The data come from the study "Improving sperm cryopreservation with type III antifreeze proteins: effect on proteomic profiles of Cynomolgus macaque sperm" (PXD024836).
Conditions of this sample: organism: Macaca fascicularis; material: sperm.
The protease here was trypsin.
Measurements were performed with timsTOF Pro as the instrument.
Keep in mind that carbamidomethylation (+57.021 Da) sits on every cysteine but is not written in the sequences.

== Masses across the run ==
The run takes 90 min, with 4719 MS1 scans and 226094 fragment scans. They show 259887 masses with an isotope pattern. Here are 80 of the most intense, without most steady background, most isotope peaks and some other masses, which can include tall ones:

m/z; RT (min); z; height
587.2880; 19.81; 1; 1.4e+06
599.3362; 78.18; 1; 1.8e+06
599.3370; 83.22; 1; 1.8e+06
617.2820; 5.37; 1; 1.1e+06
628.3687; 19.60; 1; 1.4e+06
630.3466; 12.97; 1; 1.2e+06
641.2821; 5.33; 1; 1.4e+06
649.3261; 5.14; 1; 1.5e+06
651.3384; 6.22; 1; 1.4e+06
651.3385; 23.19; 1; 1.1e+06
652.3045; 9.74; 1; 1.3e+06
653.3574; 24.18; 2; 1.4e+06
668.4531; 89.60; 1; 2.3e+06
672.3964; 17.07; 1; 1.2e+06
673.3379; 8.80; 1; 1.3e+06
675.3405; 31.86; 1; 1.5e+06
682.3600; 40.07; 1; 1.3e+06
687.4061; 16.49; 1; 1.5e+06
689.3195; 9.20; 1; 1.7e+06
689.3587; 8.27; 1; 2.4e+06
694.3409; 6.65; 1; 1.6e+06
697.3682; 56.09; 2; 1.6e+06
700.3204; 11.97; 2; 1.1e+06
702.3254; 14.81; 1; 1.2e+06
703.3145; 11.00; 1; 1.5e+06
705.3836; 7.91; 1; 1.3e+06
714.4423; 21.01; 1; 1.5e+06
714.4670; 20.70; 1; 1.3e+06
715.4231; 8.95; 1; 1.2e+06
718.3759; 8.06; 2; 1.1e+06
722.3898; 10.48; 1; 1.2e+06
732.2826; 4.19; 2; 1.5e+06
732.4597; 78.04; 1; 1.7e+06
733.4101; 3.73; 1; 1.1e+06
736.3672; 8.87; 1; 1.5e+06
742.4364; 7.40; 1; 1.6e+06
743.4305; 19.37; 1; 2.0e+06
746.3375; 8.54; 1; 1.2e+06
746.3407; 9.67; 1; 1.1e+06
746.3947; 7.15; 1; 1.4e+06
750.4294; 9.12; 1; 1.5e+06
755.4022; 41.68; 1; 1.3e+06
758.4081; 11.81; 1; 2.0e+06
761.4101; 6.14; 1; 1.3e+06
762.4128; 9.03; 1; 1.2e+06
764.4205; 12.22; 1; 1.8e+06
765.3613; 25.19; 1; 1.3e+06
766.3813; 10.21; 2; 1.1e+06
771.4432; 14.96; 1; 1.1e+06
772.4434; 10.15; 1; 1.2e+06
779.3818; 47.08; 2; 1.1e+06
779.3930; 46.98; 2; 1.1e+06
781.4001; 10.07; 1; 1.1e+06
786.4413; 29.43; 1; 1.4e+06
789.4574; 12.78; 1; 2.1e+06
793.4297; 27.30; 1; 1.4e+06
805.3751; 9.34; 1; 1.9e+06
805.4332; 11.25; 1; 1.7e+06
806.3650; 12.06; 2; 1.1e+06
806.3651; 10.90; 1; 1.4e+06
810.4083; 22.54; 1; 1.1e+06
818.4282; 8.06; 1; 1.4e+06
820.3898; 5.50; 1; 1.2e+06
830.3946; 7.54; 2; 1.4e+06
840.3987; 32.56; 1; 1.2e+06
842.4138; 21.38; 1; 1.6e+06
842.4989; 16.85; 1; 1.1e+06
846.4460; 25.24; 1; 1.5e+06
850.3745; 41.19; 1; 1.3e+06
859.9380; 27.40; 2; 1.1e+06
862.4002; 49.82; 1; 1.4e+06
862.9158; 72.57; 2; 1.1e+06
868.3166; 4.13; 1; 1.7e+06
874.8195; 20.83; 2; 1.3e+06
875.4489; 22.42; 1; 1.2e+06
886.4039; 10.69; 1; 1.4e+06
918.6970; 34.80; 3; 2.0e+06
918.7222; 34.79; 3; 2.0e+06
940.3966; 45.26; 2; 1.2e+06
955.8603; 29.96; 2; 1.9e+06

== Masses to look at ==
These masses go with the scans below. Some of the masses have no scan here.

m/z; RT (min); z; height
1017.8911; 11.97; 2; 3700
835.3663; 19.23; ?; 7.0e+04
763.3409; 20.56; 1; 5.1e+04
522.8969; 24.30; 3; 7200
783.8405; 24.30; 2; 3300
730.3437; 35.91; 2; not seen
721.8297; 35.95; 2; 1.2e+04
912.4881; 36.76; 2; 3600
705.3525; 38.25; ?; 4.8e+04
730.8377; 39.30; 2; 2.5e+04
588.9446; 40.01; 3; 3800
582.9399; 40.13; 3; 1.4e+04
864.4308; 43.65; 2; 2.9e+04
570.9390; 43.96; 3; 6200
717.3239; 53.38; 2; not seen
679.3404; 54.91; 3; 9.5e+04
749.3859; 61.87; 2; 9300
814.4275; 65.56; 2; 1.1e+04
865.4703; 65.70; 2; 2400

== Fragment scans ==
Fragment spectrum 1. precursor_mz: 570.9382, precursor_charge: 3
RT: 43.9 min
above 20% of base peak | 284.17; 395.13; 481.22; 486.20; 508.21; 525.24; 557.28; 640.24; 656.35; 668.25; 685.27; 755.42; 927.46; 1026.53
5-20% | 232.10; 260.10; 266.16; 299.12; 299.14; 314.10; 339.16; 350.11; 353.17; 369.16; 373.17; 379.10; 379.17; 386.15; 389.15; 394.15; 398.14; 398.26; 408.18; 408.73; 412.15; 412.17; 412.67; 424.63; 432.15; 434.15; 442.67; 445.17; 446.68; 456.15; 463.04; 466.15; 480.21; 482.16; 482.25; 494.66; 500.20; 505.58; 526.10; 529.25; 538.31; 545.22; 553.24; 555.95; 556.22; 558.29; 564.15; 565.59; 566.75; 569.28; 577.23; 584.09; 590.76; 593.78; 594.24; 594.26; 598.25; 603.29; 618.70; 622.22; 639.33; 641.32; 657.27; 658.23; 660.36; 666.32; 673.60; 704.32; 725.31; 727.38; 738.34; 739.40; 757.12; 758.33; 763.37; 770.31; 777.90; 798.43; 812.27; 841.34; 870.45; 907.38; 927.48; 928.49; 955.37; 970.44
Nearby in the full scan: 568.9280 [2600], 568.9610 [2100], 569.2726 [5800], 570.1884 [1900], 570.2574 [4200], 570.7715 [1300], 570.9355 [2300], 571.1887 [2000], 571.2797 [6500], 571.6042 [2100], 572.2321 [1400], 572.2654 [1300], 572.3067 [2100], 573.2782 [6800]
Peaks accounted for: y2-H2O+ at 266.16 | y2+ at 284.17 | internal QN[Ammonia-loss]L at 339.16 | b3-NH3+ at 395.13 | b3+ at 412.15 | internal CVGD at 432.15 | b4-NH3+ at 508.21 | b4+ at 525.24 | y4+ at 557.28 | y10++ at 593.78 | y11-H2O++ at 641.32 | y5+ at 656.35 | a5+ at 657.27 | b5-NH3+ at 668.25 | b5+ at 685.27 | y6+ at 755.42 | y8+ at 927.46 | y9+ at 1026.53
Possible identities:
1) WQN[Ammonia-loss]LCVGDVVCLHK (50%)
2) WQ[Ammonia-loss]NLCVGDVVCLHK (20%)

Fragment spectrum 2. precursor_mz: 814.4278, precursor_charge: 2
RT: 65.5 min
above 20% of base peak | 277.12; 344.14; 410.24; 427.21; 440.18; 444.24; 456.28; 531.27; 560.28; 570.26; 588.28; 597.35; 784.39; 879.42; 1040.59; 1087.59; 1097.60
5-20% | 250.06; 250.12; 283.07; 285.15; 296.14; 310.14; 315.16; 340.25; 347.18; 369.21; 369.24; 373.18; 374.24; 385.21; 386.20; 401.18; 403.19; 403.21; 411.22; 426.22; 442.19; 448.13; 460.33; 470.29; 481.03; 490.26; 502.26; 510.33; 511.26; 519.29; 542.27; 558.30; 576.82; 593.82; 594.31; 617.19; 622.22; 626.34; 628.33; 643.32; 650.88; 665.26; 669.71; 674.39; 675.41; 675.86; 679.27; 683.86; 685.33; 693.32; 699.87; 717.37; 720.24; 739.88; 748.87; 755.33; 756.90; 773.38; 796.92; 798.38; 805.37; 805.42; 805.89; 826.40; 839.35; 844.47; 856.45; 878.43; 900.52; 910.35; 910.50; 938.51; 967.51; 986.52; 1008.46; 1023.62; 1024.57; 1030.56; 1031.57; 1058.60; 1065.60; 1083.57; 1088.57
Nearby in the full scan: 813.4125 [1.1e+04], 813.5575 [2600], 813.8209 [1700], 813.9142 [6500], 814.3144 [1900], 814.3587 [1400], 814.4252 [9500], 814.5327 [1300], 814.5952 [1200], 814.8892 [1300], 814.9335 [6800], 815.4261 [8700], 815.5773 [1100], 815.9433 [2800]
Peaks accounted for: y3+ at 347.18 | b3+ at 373.18 | y4-H2O+ at 426.22 | y4-NH3+ at 427.21 | y4+ at 444.24 | internal PVSIL at 510.33 | y5+ at 531.27 | a5+ at 560.28 | b5-H2O+ at 570.26 | b5+ at 588.28 | internal PVSILS at 597.35 | y6-H2O+ at 626.34 | b6+ at 685.33 | b7+ at 784.39 | parent-H2O++ at 805.42 | y8+ at 844.47 | y10+ at 1040.59 | b10+ at 1097.60
Possible identities:
1) VLCSQPVSILSPNTL (75%)

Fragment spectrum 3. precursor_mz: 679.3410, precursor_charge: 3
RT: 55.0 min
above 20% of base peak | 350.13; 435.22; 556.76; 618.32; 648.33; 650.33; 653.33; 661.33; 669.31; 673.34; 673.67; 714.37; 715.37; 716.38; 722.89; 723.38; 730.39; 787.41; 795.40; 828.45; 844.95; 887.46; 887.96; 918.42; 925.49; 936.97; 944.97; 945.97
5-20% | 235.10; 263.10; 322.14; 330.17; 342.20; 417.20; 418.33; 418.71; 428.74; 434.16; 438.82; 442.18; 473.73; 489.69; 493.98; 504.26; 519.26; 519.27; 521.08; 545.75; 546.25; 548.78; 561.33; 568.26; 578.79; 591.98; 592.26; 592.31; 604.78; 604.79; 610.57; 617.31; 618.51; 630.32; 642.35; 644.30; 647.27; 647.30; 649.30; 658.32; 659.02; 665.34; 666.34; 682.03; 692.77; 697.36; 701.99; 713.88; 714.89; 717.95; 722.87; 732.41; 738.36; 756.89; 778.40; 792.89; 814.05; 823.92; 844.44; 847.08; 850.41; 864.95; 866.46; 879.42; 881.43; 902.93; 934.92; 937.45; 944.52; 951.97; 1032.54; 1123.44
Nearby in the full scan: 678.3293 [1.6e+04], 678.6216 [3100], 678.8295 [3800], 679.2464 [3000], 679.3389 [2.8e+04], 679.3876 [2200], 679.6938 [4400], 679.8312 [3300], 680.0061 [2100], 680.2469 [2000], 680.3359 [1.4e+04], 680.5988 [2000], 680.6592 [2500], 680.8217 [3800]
Peaks accounted for: a2+ at 235.10 | b2+ at 263.10 | a3+ at 322.14 | b3+ at 350.13 | y9-NH3++ at 519.27 | y15+++ at 591.98 | b5+ at 592.26 | b10++ at 604.79 | internal PHREP at 617.31 | y5+ at 618.32 | y16+++ at 630.32 | b11++ at 661.33 | parent-H2O+++ at 673.34 | parent-NH3+++ at 673.67 | y6-H2O+ at 697.36 | y12-H2O++ at 713.88 | y12-NH3++ at 714.37 | y6+ at 715.37 | y12++ at 722.89 | internal PHREPL at 730.39 | b13++ at 738.36 | y13-H2O++ at 778.40 | y13++ at 787.41 | y7+ at 828.45 | b15-NH3++ at 879.42 | y15++ at 887.46 | b15++ at 887.96 | y8+ at 925.49 | y16++ at 944.97
Possible identities:
1) FDSLEPHREPLPGIWDK (99%)

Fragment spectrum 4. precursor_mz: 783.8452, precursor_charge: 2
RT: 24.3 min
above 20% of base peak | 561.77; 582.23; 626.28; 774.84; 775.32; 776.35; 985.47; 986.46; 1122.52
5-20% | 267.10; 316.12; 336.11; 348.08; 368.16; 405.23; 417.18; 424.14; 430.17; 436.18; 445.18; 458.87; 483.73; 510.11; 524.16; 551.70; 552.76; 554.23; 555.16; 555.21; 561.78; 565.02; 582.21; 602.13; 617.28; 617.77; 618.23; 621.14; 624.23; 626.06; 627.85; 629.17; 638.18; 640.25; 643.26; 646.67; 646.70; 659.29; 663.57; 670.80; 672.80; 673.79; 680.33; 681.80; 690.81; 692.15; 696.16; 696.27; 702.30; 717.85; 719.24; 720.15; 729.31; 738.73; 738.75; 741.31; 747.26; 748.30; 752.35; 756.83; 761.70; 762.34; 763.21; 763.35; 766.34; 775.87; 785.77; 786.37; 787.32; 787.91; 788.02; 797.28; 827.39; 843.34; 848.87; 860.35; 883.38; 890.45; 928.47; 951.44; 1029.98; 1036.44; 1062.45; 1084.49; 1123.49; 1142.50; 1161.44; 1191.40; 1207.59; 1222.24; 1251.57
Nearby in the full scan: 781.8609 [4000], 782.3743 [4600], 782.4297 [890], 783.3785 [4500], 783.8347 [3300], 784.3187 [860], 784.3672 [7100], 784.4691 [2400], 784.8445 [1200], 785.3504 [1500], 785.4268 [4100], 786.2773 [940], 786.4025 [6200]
Peaks accounted for: a3+ at 417.18 | b3+ at 445.18 | y9-H2O++ at 552.76 | a4+ at 554.23 | y9++ at 561.77 | b4+ at 582.23 | y10-H2O++ at 617.28 | y10-NH3++ at 617.77 | y10++ at 626.28 | y5+ at 680.33 | y11-H2O++ at 681.80 | y11++ at 690.81 | parent-H2O++ at 774.84 | parent-NH3++ at 775.32 | y6+ at 827.39 | y7+ at 928.47 | y8+ at 985.47 | y9+ at 1122.52 | y10+ at 1251.57
Possible identities:
1) WEEHGTFFETQR (99%)

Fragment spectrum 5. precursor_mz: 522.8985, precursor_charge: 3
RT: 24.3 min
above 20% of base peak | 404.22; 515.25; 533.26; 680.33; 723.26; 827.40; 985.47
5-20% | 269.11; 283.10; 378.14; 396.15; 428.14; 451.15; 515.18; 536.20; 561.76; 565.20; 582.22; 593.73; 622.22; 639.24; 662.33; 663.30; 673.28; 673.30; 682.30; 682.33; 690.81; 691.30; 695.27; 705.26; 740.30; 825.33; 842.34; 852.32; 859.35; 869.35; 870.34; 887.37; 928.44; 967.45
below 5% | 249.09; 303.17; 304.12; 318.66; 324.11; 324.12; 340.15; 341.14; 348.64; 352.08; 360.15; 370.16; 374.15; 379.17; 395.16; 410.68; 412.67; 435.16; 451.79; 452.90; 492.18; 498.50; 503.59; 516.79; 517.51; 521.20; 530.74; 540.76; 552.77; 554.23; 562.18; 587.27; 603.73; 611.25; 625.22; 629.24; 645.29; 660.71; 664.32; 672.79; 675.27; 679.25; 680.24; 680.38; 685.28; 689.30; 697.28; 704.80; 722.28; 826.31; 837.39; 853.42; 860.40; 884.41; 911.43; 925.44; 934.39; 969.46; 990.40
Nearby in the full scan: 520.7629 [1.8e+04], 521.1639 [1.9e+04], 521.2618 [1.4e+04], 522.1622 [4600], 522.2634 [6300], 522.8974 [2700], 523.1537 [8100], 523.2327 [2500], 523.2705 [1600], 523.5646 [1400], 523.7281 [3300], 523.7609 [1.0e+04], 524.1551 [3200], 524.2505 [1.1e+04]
Same neutral mass as scan 4, in a different charge state and at about the same time. Shared peaks include scan 4's b4+, y5+, y6+, y8+, y9++ and y11++.
Peaks accounted for: y2+ at 303.17 | internal EEH-H2O at 378.14 | internal EEH at 396.15 | y3+ at 404.22 | y4-H2O+ at 515.25 | y4+ at 533.26 | y9-H2O++ at 552.77 | a4+ at 554.23 | y9++ at 561.76 | b4+ at 582.22 | b5+ at 639.24 | y5-H2O+ at 662.33 | y5-NH3+ at 663.30 | y5+ at 680.33 | y11-NH3++ at 682.30 | y11++ at 690.81 | b6-H2O+ at 722.28 | b6+ at 740.30 | y6+ at 827.40 | b7-H2O+ at 869.35 | b7+ at 887.37 | y7-NH3+ at 911.43 | y7+ at 928.44 | y8-H2O+ at 967.45 | y8+ at 985.47
Possible identities:
1) WEEHGTFFETQR (99%)

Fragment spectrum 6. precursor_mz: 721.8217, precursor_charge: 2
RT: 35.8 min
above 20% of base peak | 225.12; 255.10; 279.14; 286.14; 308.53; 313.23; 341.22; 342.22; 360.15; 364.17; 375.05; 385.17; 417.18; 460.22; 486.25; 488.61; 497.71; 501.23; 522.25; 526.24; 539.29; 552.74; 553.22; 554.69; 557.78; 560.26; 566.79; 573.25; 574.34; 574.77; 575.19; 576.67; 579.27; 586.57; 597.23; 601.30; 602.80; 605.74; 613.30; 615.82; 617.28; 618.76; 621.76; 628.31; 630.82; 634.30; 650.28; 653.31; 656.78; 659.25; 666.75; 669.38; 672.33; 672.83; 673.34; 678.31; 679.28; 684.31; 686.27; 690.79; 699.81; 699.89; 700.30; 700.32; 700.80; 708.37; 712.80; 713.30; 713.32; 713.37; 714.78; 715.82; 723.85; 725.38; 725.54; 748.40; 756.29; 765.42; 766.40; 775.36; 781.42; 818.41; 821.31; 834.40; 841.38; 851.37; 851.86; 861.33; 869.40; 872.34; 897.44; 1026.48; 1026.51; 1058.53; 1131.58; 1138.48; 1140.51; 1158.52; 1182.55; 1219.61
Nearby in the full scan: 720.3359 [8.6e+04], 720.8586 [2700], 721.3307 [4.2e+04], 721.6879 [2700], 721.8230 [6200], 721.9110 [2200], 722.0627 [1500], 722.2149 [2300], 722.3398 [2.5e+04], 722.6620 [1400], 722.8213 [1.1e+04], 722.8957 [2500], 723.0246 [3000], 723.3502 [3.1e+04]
Peaks accounted for: b3+ at 286.14 | y3+ at 341.22 | b4+ at 417.18 | y10++ at 579.27 | b6-H2O+ at 659.25 | y6+ at 669.38 | parent-NH3++ at 713.32 | y7-H2O+ at 748.40 | y7+ at 766.40 | b8+ at 861.33 | y8+ at 897.44 | y9+ at 1026.48 | y10-NH3+ at 1140.51
Possible identities:
1) DAVMEMN[Ammonia-loss]SIQPPK (35%)

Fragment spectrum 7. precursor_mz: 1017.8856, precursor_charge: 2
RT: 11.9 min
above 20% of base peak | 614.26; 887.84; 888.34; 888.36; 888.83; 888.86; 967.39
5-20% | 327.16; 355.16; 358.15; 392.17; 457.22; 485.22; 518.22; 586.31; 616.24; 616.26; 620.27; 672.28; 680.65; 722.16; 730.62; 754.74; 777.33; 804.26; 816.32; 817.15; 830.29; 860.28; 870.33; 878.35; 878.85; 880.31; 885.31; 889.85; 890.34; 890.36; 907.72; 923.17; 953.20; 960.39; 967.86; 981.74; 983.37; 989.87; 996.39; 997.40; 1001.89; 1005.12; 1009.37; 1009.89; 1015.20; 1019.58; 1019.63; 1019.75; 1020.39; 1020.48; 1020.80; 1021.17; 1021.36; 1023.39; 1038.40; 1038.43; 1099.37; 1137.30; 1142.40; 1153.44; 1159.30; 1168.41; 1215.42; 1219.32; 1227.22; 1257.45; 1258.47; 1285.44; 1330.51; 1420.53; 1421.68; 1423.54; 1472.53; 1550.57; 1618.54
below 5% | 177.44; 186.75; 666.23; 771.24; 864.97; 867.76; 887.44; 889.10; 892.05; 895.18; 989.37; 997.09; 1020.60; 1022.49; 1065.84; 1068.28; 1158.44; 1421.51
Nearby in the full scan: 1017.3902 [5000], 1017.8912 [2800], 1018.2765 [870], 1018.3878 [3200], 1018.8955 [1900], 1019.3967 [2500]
Peaks accounted for: none
Possible identities: no confident match

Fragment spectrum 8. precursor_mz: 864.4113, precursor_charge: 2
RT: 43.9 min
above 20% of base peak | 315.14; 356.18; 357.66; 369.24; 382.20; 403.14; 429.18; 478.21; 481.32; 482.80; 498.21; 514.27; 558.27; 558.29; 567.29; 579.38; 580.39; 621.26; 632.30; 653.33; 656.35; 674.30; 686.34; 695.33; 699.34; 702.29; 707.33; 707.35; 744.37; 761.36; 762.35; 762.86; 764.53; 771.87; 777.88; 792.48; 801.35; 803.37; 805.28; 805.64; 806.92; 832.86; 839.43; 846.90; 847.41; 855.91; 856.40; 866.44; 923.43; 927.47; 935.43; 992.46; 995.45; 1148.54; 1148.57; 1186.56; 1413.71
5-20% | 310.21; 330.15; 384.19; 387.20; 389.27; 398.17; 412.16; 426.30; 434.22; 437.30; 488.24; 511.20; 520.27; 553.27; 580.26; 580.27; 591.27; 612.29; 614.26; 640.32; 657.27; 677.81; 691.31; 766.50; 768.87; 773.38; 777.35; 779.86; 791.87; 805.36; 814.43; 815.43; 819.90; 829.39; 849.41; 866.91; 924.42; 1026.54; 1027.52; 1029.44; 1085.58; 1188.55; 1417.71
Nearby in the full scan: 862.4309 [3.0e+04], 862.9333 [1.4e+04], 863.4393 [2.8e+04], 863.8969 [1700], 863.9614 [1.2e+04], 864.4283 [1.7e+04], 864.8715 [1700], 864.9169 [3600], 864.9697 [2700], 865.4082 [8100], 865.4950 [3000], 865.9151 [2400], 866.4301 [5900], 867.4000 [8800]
Peaks accounted for: b2+ at 315.14 | b3-NH3+ at 412.16 | b3+ at 429.18 | y5+ at 656.35 | a5+ at 674.30 | b5+ at 702.29 | y12++ at 707.35 | y13-NH3++ at 762.86 | b6+ at 801.35 | parent-NH3++ at 855.91 | y8+ at 927.47 | y9+ at 1026.54 | y10+ at 1186.56 | y12+ at 1413.71
Possible identities:
1) WQNLCVGDVVCLHK (90%)

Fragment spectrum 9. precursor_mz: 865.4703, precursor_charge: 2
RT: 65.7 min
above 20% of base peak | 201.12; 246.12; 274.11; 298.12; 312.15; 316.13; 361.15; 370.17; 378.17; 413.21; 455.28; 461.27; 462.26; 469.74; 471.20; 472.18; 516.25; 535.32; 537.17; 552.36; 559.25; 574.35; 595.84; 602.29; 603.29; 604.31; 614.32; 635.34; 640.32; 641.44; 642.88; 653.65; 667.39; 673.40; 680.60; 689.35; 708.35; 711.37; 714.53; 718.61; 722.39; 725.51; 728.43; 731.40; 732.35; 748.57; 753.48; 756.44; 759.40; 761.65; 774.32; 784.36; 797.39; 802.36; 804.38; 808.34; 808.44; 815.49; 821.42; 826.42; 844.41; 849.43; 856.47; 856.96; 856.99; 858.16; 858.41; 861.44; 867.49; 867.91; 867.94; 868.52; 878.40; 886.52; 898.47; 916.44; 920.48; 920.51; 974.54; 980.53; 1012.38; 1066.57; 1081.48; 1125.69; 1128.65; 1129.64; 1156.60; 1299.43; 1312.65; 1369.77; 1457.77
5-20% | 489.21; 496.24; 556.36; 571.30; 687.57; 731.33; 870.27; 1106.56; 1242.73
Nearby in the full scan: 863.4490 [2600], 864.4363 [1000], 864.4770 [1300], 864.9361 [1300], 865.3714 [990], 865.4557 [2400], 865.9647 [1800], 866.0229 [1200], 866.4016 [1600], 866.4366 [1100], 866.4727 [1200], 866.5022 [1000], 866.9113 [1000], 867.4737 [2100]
Peaks accounted for: a2+ at 246.12 | b2+ at 274.11 | b3+ at 361.15 | y5+ at 461.27 | b4-H2O+ at 471.20 | b4-NH3+ at 472.18 | b4+ at 489.21 | y6+ at 574.35 | b5+ at 602.29 | b6+ at 731.33 | y8+ at 815.49 | b7-H2O+ at 826.42 | b7+ at 844.41 | parent-H2O++ at 856.47 | parent-NH3++ at 856.96 | y9-H2O+ at 868.52 | y9+ at 886.52 | y11+ at 1128.65 | b10+ at 1156.60 | y13+ at 1369.77
Possible identities:
1) CISQLELAQLIGTGVK (99%)

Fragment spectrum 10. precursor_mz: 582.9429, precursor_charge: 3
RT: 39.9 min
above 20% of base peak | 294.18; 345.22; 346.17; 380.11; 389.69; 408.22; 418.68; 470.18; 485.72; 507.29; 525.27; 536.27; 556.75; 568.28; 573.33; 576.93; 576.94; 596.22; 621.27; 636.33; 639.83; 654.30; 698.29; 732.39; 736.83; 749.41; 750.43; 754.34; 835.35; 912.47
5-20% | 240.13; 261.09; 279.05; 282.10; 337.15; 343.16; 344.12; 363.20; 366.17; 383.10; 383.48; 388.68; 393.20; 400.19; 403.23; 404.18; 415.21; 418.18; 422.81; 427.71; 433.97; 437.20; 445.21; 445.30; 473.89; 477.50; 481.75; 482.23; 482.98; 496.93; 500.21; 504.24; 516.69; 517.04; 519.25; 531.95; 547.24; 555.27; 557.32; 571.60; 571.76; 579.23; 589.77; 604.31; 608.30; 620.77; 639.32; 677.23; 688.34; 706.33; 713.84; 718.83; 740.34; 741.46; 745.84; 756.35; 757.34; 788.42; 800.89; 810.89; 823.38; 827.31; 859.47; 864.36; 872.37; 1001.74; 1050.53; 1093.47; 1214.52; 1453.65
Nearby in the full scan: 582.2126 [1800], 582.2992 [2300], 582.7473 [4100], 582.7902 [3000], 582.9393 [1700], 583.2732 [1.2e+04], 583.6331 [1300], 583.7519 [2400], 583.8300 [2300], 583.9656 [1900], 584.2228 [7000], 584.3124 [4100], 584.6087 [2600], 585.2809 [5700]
Peaks accounted for: b2+ at 240.13 | y2+ at 294.18 | b3-H2O+ at 337.15 | internal EVN at 343.16 | internal IDH at 366.17 | y3+ at 408.22 | b7++ at 418.18 | b4+ at 470.18 | y4+ at 507.29 | y8++ at 525.27 | b9-H2O++ at 547.24 | parent-H2O+++ at 576.94 | b10++ at 620.77 | y5+ at 636.33 | y10++ at 639.32 | y11-NH3++ at 688.34 | b6+ at 698.29 | y6-NH3+ at 732.39 | y12-NH3++ at 745.84 | y6+ at 749.41 | y12++ at 754.34 | b7+ at 835.35 | y7+ at 912.47 | b9-H2O+ at 1093.47 | b12+ at 1453.65
Possible identities:
1) [Glu->pyro-Glu]-EKDDIDHYLEVNFK (65%)

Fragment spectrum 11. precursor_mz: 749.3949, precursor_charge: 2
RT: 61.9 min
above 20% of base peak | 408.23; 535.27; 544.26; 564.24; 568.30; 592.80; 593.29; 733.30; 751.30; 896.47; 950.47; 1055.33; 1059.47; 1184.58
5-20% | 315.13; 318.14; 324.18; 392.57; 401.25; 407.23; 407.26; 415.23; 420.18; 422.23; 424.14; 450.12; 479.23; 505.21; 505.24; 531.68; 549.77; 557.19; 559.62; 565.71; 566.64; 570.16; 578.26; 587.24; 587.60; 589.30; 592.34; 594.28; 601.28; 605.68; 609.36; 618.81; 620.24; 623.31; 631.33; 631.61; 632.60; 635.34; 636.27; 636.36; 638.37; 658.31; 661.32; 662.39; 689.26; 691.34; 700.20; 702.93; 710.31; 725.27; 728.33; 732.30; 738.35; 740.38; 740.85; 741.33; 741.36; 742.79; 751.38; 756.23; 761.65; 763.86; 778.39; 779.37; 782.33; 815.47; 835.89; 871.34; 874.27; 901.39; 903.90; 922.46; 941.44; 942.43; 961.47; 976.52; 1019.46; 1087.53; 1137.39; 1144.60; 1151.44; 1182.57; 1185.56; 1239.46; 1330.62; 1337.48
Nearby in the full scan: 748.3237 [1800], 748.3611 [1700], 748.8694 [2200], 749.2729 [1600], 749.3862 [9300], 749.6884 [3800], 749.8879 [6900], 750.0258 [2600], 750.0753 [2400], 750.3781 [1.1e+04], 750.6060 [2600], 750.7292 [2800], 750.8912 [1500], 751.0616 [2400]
Peaks accounted for: y3+ at 407.23 | y9-H2O++ at 535.27 | y9++ at 544.26 | y10++ at 592.80 | y10++ isotope at 593.29 | b11-H2O++ at 618.81 | y5+ at 635.34 | parent-H2O++ at 740.38 | y8+ at 950.47 | y9+ at 1087.53 | y10+ at 1184.58
Possible identities:
1) LSIPHSDLLDYPK (65%)

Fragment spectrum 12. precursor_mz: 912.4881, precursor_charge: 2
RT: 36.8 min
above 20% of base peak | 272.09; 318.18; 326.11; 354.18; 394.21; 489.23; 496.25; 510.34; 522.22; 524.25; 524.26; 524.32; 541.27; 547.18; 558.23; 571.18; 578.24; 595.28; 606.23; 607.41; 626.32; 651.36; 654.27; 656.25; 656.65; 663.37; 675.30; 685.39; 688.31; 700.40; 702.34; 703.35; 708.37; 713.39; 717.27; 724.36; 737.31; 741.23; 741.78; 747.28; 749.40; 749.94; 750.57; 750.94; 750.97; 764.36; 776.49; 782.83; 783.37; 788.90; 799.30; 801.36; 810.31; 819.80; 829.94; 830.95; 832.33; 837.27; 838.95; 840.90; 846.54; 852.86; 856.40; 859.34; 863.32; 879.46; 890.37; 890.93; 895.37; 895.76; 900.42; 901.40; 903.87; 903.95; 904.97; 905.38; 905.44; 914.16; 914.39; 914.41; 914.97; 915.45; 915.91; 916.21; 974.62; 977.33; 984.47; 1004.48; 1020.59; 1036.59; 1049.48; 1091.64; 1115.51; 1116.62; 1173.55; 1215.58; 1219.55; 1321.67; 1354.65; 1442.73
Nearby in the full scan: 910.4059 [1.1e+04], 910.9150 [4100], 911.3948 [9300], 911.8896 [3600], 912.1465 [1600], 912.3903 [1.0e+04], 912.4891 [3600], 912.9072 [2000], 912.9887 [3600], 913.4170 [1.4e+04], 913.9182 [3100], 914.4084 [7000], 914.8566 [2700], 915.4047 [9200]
Peaks accounted for: y2+ at 326.11 | b4+ at 510.34 | y4+ at 524.26 | y5+ at 595.28 | b5+ at 607.41 | b13++ at 700.40 | y6+ at 708.37 | b14++ at 749.94 | b15++ at 829.94 | y9+ at 1049.48 | b10+ at 1116.62 | y13+ at 1442.73
Possible identities:
1) RKPKPPAPEDLAVVCF (85%)

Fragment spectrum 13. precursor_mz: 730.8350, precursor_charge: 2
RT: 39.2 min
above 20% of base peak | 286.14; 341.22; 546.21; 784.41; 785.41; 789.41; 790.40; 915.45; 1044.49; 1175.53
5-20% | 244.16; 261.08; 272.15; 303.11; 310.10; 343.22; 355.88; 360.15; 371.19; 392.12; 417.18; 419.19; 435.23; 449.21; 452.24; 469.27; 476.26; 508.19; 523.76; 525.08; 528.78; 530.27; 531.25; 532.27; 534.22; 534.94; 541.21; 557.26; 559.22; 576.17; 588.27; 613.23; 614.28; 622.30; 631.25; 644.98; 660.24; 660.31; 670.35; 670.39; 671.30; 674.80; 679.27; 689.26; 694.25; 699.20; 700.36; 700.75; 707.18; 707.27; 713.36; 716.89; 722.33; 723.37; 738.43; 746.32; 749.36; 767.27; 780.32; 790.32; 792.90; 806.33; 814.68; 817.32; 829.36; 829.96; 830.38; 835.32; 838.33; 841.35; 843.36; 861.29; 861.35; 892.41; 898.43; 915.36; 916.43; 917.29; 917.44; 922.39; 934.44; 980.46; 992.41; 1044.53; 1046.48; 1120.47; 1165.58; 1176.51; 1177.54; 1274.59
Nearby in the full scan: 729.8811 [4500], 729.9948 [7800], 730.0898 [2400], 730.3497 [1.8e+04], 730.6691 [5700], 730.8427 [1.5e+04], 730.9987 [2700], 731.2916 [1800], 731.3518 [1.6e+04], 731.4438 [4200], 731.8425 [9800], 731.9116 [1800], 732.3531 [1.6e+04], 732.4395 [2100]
Peaks accounted for: y2+ at 244.16 | b3+ at 286.14 | y3+ at 341.22 | b4+ at 417.18 | y4-NH3+ at 452.24 | y4+ at 469.27 | b5+ at 546.21 | y10++ at 588.27 | parent-NH3++ at 722.33 | y7+ at 784.41 | b8-H2O+ at 861.29 | y8-NH3+ at 898.43 | y8+ at 915.45 | b9+ at 992.41 | y9+ at 1044.49 | b10+ at 1120.47 | y10+ at 1175.53 | y11+ at 1274.59
Possible identities:
1) DAVMEMN[Deamidated]SIQPPK (90%)

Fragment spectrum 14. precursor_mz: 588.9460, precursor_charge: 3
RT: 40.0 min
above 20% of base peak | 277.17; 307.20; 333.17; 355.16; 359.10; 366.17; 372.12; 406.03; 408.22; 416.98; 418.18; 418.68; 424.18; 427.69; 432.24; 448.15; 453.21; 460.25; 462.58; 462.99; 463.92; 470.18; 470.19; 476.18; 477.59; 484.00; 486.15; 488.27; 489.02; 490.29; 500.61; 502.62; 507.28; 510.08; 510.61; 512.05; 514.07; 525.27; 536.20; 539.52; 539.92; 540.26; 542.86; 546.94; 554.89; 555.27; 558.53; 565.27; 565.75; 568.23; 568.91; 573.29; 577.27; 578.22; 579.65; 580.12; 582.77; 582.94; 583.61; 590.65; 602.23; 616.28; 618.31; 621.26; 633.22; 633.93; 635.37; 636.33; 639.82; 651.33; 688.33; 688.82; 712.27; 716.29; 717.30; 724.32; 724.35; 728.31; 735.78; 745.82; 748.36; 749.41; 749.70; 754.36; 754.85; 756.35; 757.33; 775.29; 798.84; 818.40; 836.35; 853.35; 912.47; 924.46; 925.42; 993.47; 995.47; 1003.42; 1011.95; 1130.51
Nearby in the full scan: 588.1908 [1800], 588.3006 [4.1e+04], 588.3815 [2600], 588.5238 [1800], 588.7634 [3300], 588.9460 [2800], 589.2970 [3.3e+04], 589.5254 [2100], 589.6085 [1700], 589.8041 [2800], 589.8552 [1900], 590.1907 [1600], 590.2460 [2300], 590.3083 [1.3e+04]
Peaks accounted for: b3-H2O+ at 355.16 | y3+ at 408.22 | b7-H2O++ at 418.18 | b7-NH3++ at 418.68 | b4-H2O+ at 470.19 | y4+ at 507.28 | y8++ at 525.27 | b9++ at 565.27 | y9++ at 582.77 | parent-H2O+++ at 582.94 | y5-H2O+ at 618.31 | b10-NH3++ at 621.26 | y5+ at 636.33 | y11-NH3++ at 688.33 | b6+ at 716.29 | y12-NH3++ at 745.82 | y6+ at 749.41 | y12++ at 754.36 | y13++ at 818.40 | b7-NH3+ at 836.35 | b7+ at 853.35 | y7+ at 912.47
Possible identities:
1) EKDDIDHYLEVNFK (99%)

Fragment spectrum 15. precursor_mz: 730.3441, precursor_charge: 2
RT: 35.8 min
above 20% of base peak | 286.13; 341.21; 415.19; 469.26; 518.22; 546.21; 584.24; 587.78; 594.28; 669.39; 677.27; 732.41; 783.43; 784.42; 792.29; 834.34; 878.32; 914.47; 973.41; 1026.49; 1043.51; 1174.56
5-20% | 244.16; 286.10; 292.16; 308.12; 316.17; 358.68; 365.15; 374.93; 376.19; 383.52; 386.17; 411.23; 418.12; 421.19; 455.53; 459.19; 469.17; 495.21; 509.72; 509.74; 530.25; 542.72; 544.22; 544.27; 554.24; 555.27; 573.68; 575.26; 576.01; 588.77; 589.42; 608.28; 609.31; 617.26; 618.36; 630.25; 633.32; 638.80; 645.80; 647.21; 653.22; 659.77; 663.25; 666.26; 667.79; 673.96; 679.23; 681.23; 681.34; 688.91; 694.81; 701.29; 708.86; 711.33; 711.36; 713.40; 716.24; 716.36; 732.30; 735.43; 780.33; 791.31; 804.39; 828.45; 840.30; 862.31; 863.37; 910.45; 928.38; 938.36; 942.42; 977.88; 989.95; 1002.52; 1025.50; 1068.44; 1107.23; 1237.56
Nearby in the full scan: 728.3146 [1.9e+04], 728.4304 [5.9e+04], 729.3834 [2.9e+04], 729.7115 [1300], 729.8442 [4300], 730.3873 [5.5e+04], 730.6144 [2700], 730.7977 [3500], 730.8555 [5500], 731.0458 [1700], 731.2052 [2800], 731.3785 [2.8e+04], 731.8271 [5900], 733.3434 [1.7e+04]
Relative to scan 13, the neutral mass is about 0.98 Da lighter. The peaks in common include that scan's b3+, b5+, y2+ and y3+. Moved by the same mass, divided by the ion's charge: scan 13's y7+ to 783.43, y8+ to 914.47, y9+ to 1043.51, y10+ to 1174.56, y10++ to 587.78.
Peaks accounted for: y2+ at 244.16 | b3+ at 286.13 | y3+ at 341.21 | a5+ at 518.22 | b5+ at 546.21 | y10++ at 587.78 | y6+ at 669.39 | b6+ at 677.27 | y7+ at 783.43 | b7+ at 791.31 | b8+ at 878.32 | y8+ at 914.47 | b9-H2O+ at 973.41 | y9-H2O+ at 1025.50 | y9-NH3+ at 1026.49 | y9+ at 1043.51 | y10+ at 1174.56
Possible identities:
1) DAVMEMNSIQPPK (99%)

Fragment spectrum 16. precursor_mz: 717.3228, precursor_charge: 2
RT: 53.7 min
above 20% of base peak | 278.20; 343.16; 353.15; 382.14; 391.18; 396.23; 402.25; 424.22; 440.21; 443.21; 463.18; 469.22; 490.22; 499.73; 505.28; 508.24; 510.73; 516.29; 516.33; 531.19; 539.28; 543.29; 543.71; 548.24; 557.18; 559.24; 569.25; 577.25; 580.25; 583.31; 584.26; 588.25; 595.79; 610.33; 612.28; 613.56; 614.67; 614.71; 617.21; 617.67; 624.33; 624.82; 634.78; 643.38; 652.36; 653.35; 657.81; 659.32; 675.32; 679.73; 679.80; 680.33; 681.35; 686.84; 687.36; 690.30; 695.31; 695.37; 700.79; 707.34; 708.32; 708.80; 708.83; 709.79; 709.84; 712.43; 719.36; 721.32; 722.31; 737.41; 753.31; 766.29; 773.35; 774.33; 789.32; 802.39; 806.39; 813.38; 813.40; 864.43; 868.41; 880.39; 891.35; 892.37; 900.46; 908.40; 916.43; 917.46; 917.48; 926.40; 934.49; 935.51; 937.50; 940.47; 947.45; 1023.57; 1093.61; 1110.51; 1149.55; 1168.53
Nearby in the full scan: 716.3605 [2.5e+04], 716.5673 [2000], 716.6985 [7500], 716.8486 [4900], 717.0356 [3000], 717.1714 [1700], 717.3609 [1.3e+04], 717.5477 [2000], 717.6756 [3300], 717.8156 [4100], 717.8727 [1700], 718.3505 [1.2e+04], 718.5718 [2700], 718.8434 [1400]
Peaks accounted for: b4+ at 396.23 | y5-H2O+ at 490.22 | y5+ at 508.24 | b5+ at 543.29 | b11++ at 584.26 | b12++ at 634.78 | y12-H2O++ at 679.80 | parent-H2O++ at 708.32 | parent-NH3++ at 708.83 | y8+ at 891.35 | b8-H2O+ at 908.40 | b8+ at 926.40 | b10+ at 1110.51
Possible identities:
1) GPQLFHMDPSGTF (98%)

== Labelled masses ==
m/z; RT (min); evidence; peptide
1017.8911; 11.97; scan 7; unknown
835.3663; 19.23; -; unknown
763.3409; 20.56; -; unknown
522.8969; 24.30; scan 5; WEEHGTFFETQR
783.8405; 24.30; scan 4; WEEHGTFFETQR
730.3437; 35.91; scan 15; DAVMEMNSIQPPK
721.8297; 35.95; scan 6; DAVMEMN[Ammonia-loss]SIQPPK (only a guess)
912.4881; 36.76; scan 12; RKPKPPAPEDLAVVCF
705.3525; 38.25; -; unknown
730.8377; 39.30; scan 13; DAVMEMN[Deamidated]SIQPPK
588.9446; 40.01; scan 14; EKDDIDHYLEVNFK
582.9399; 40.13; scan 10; [Glu->pyro-Glu]-EKDDIDHYLEVNFK (uncertain)
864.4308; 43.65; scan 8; WQNLCVGDVVCLHK
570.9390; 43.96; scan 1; WQN[Ammonia-loss]LCVGDVVCLHK (uncertain)
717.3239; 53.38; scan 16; GPQLFHMDPSGTF
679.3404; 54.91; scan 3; FDSLEPHREPLPGIWDK
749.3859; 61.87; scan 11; LSIPHSDLLDYPK (uncertain)
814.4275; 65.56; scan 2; VLCSQPVSILSPNTL (uncertain)
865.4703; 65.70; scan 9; CISQLELAQLIGTGVK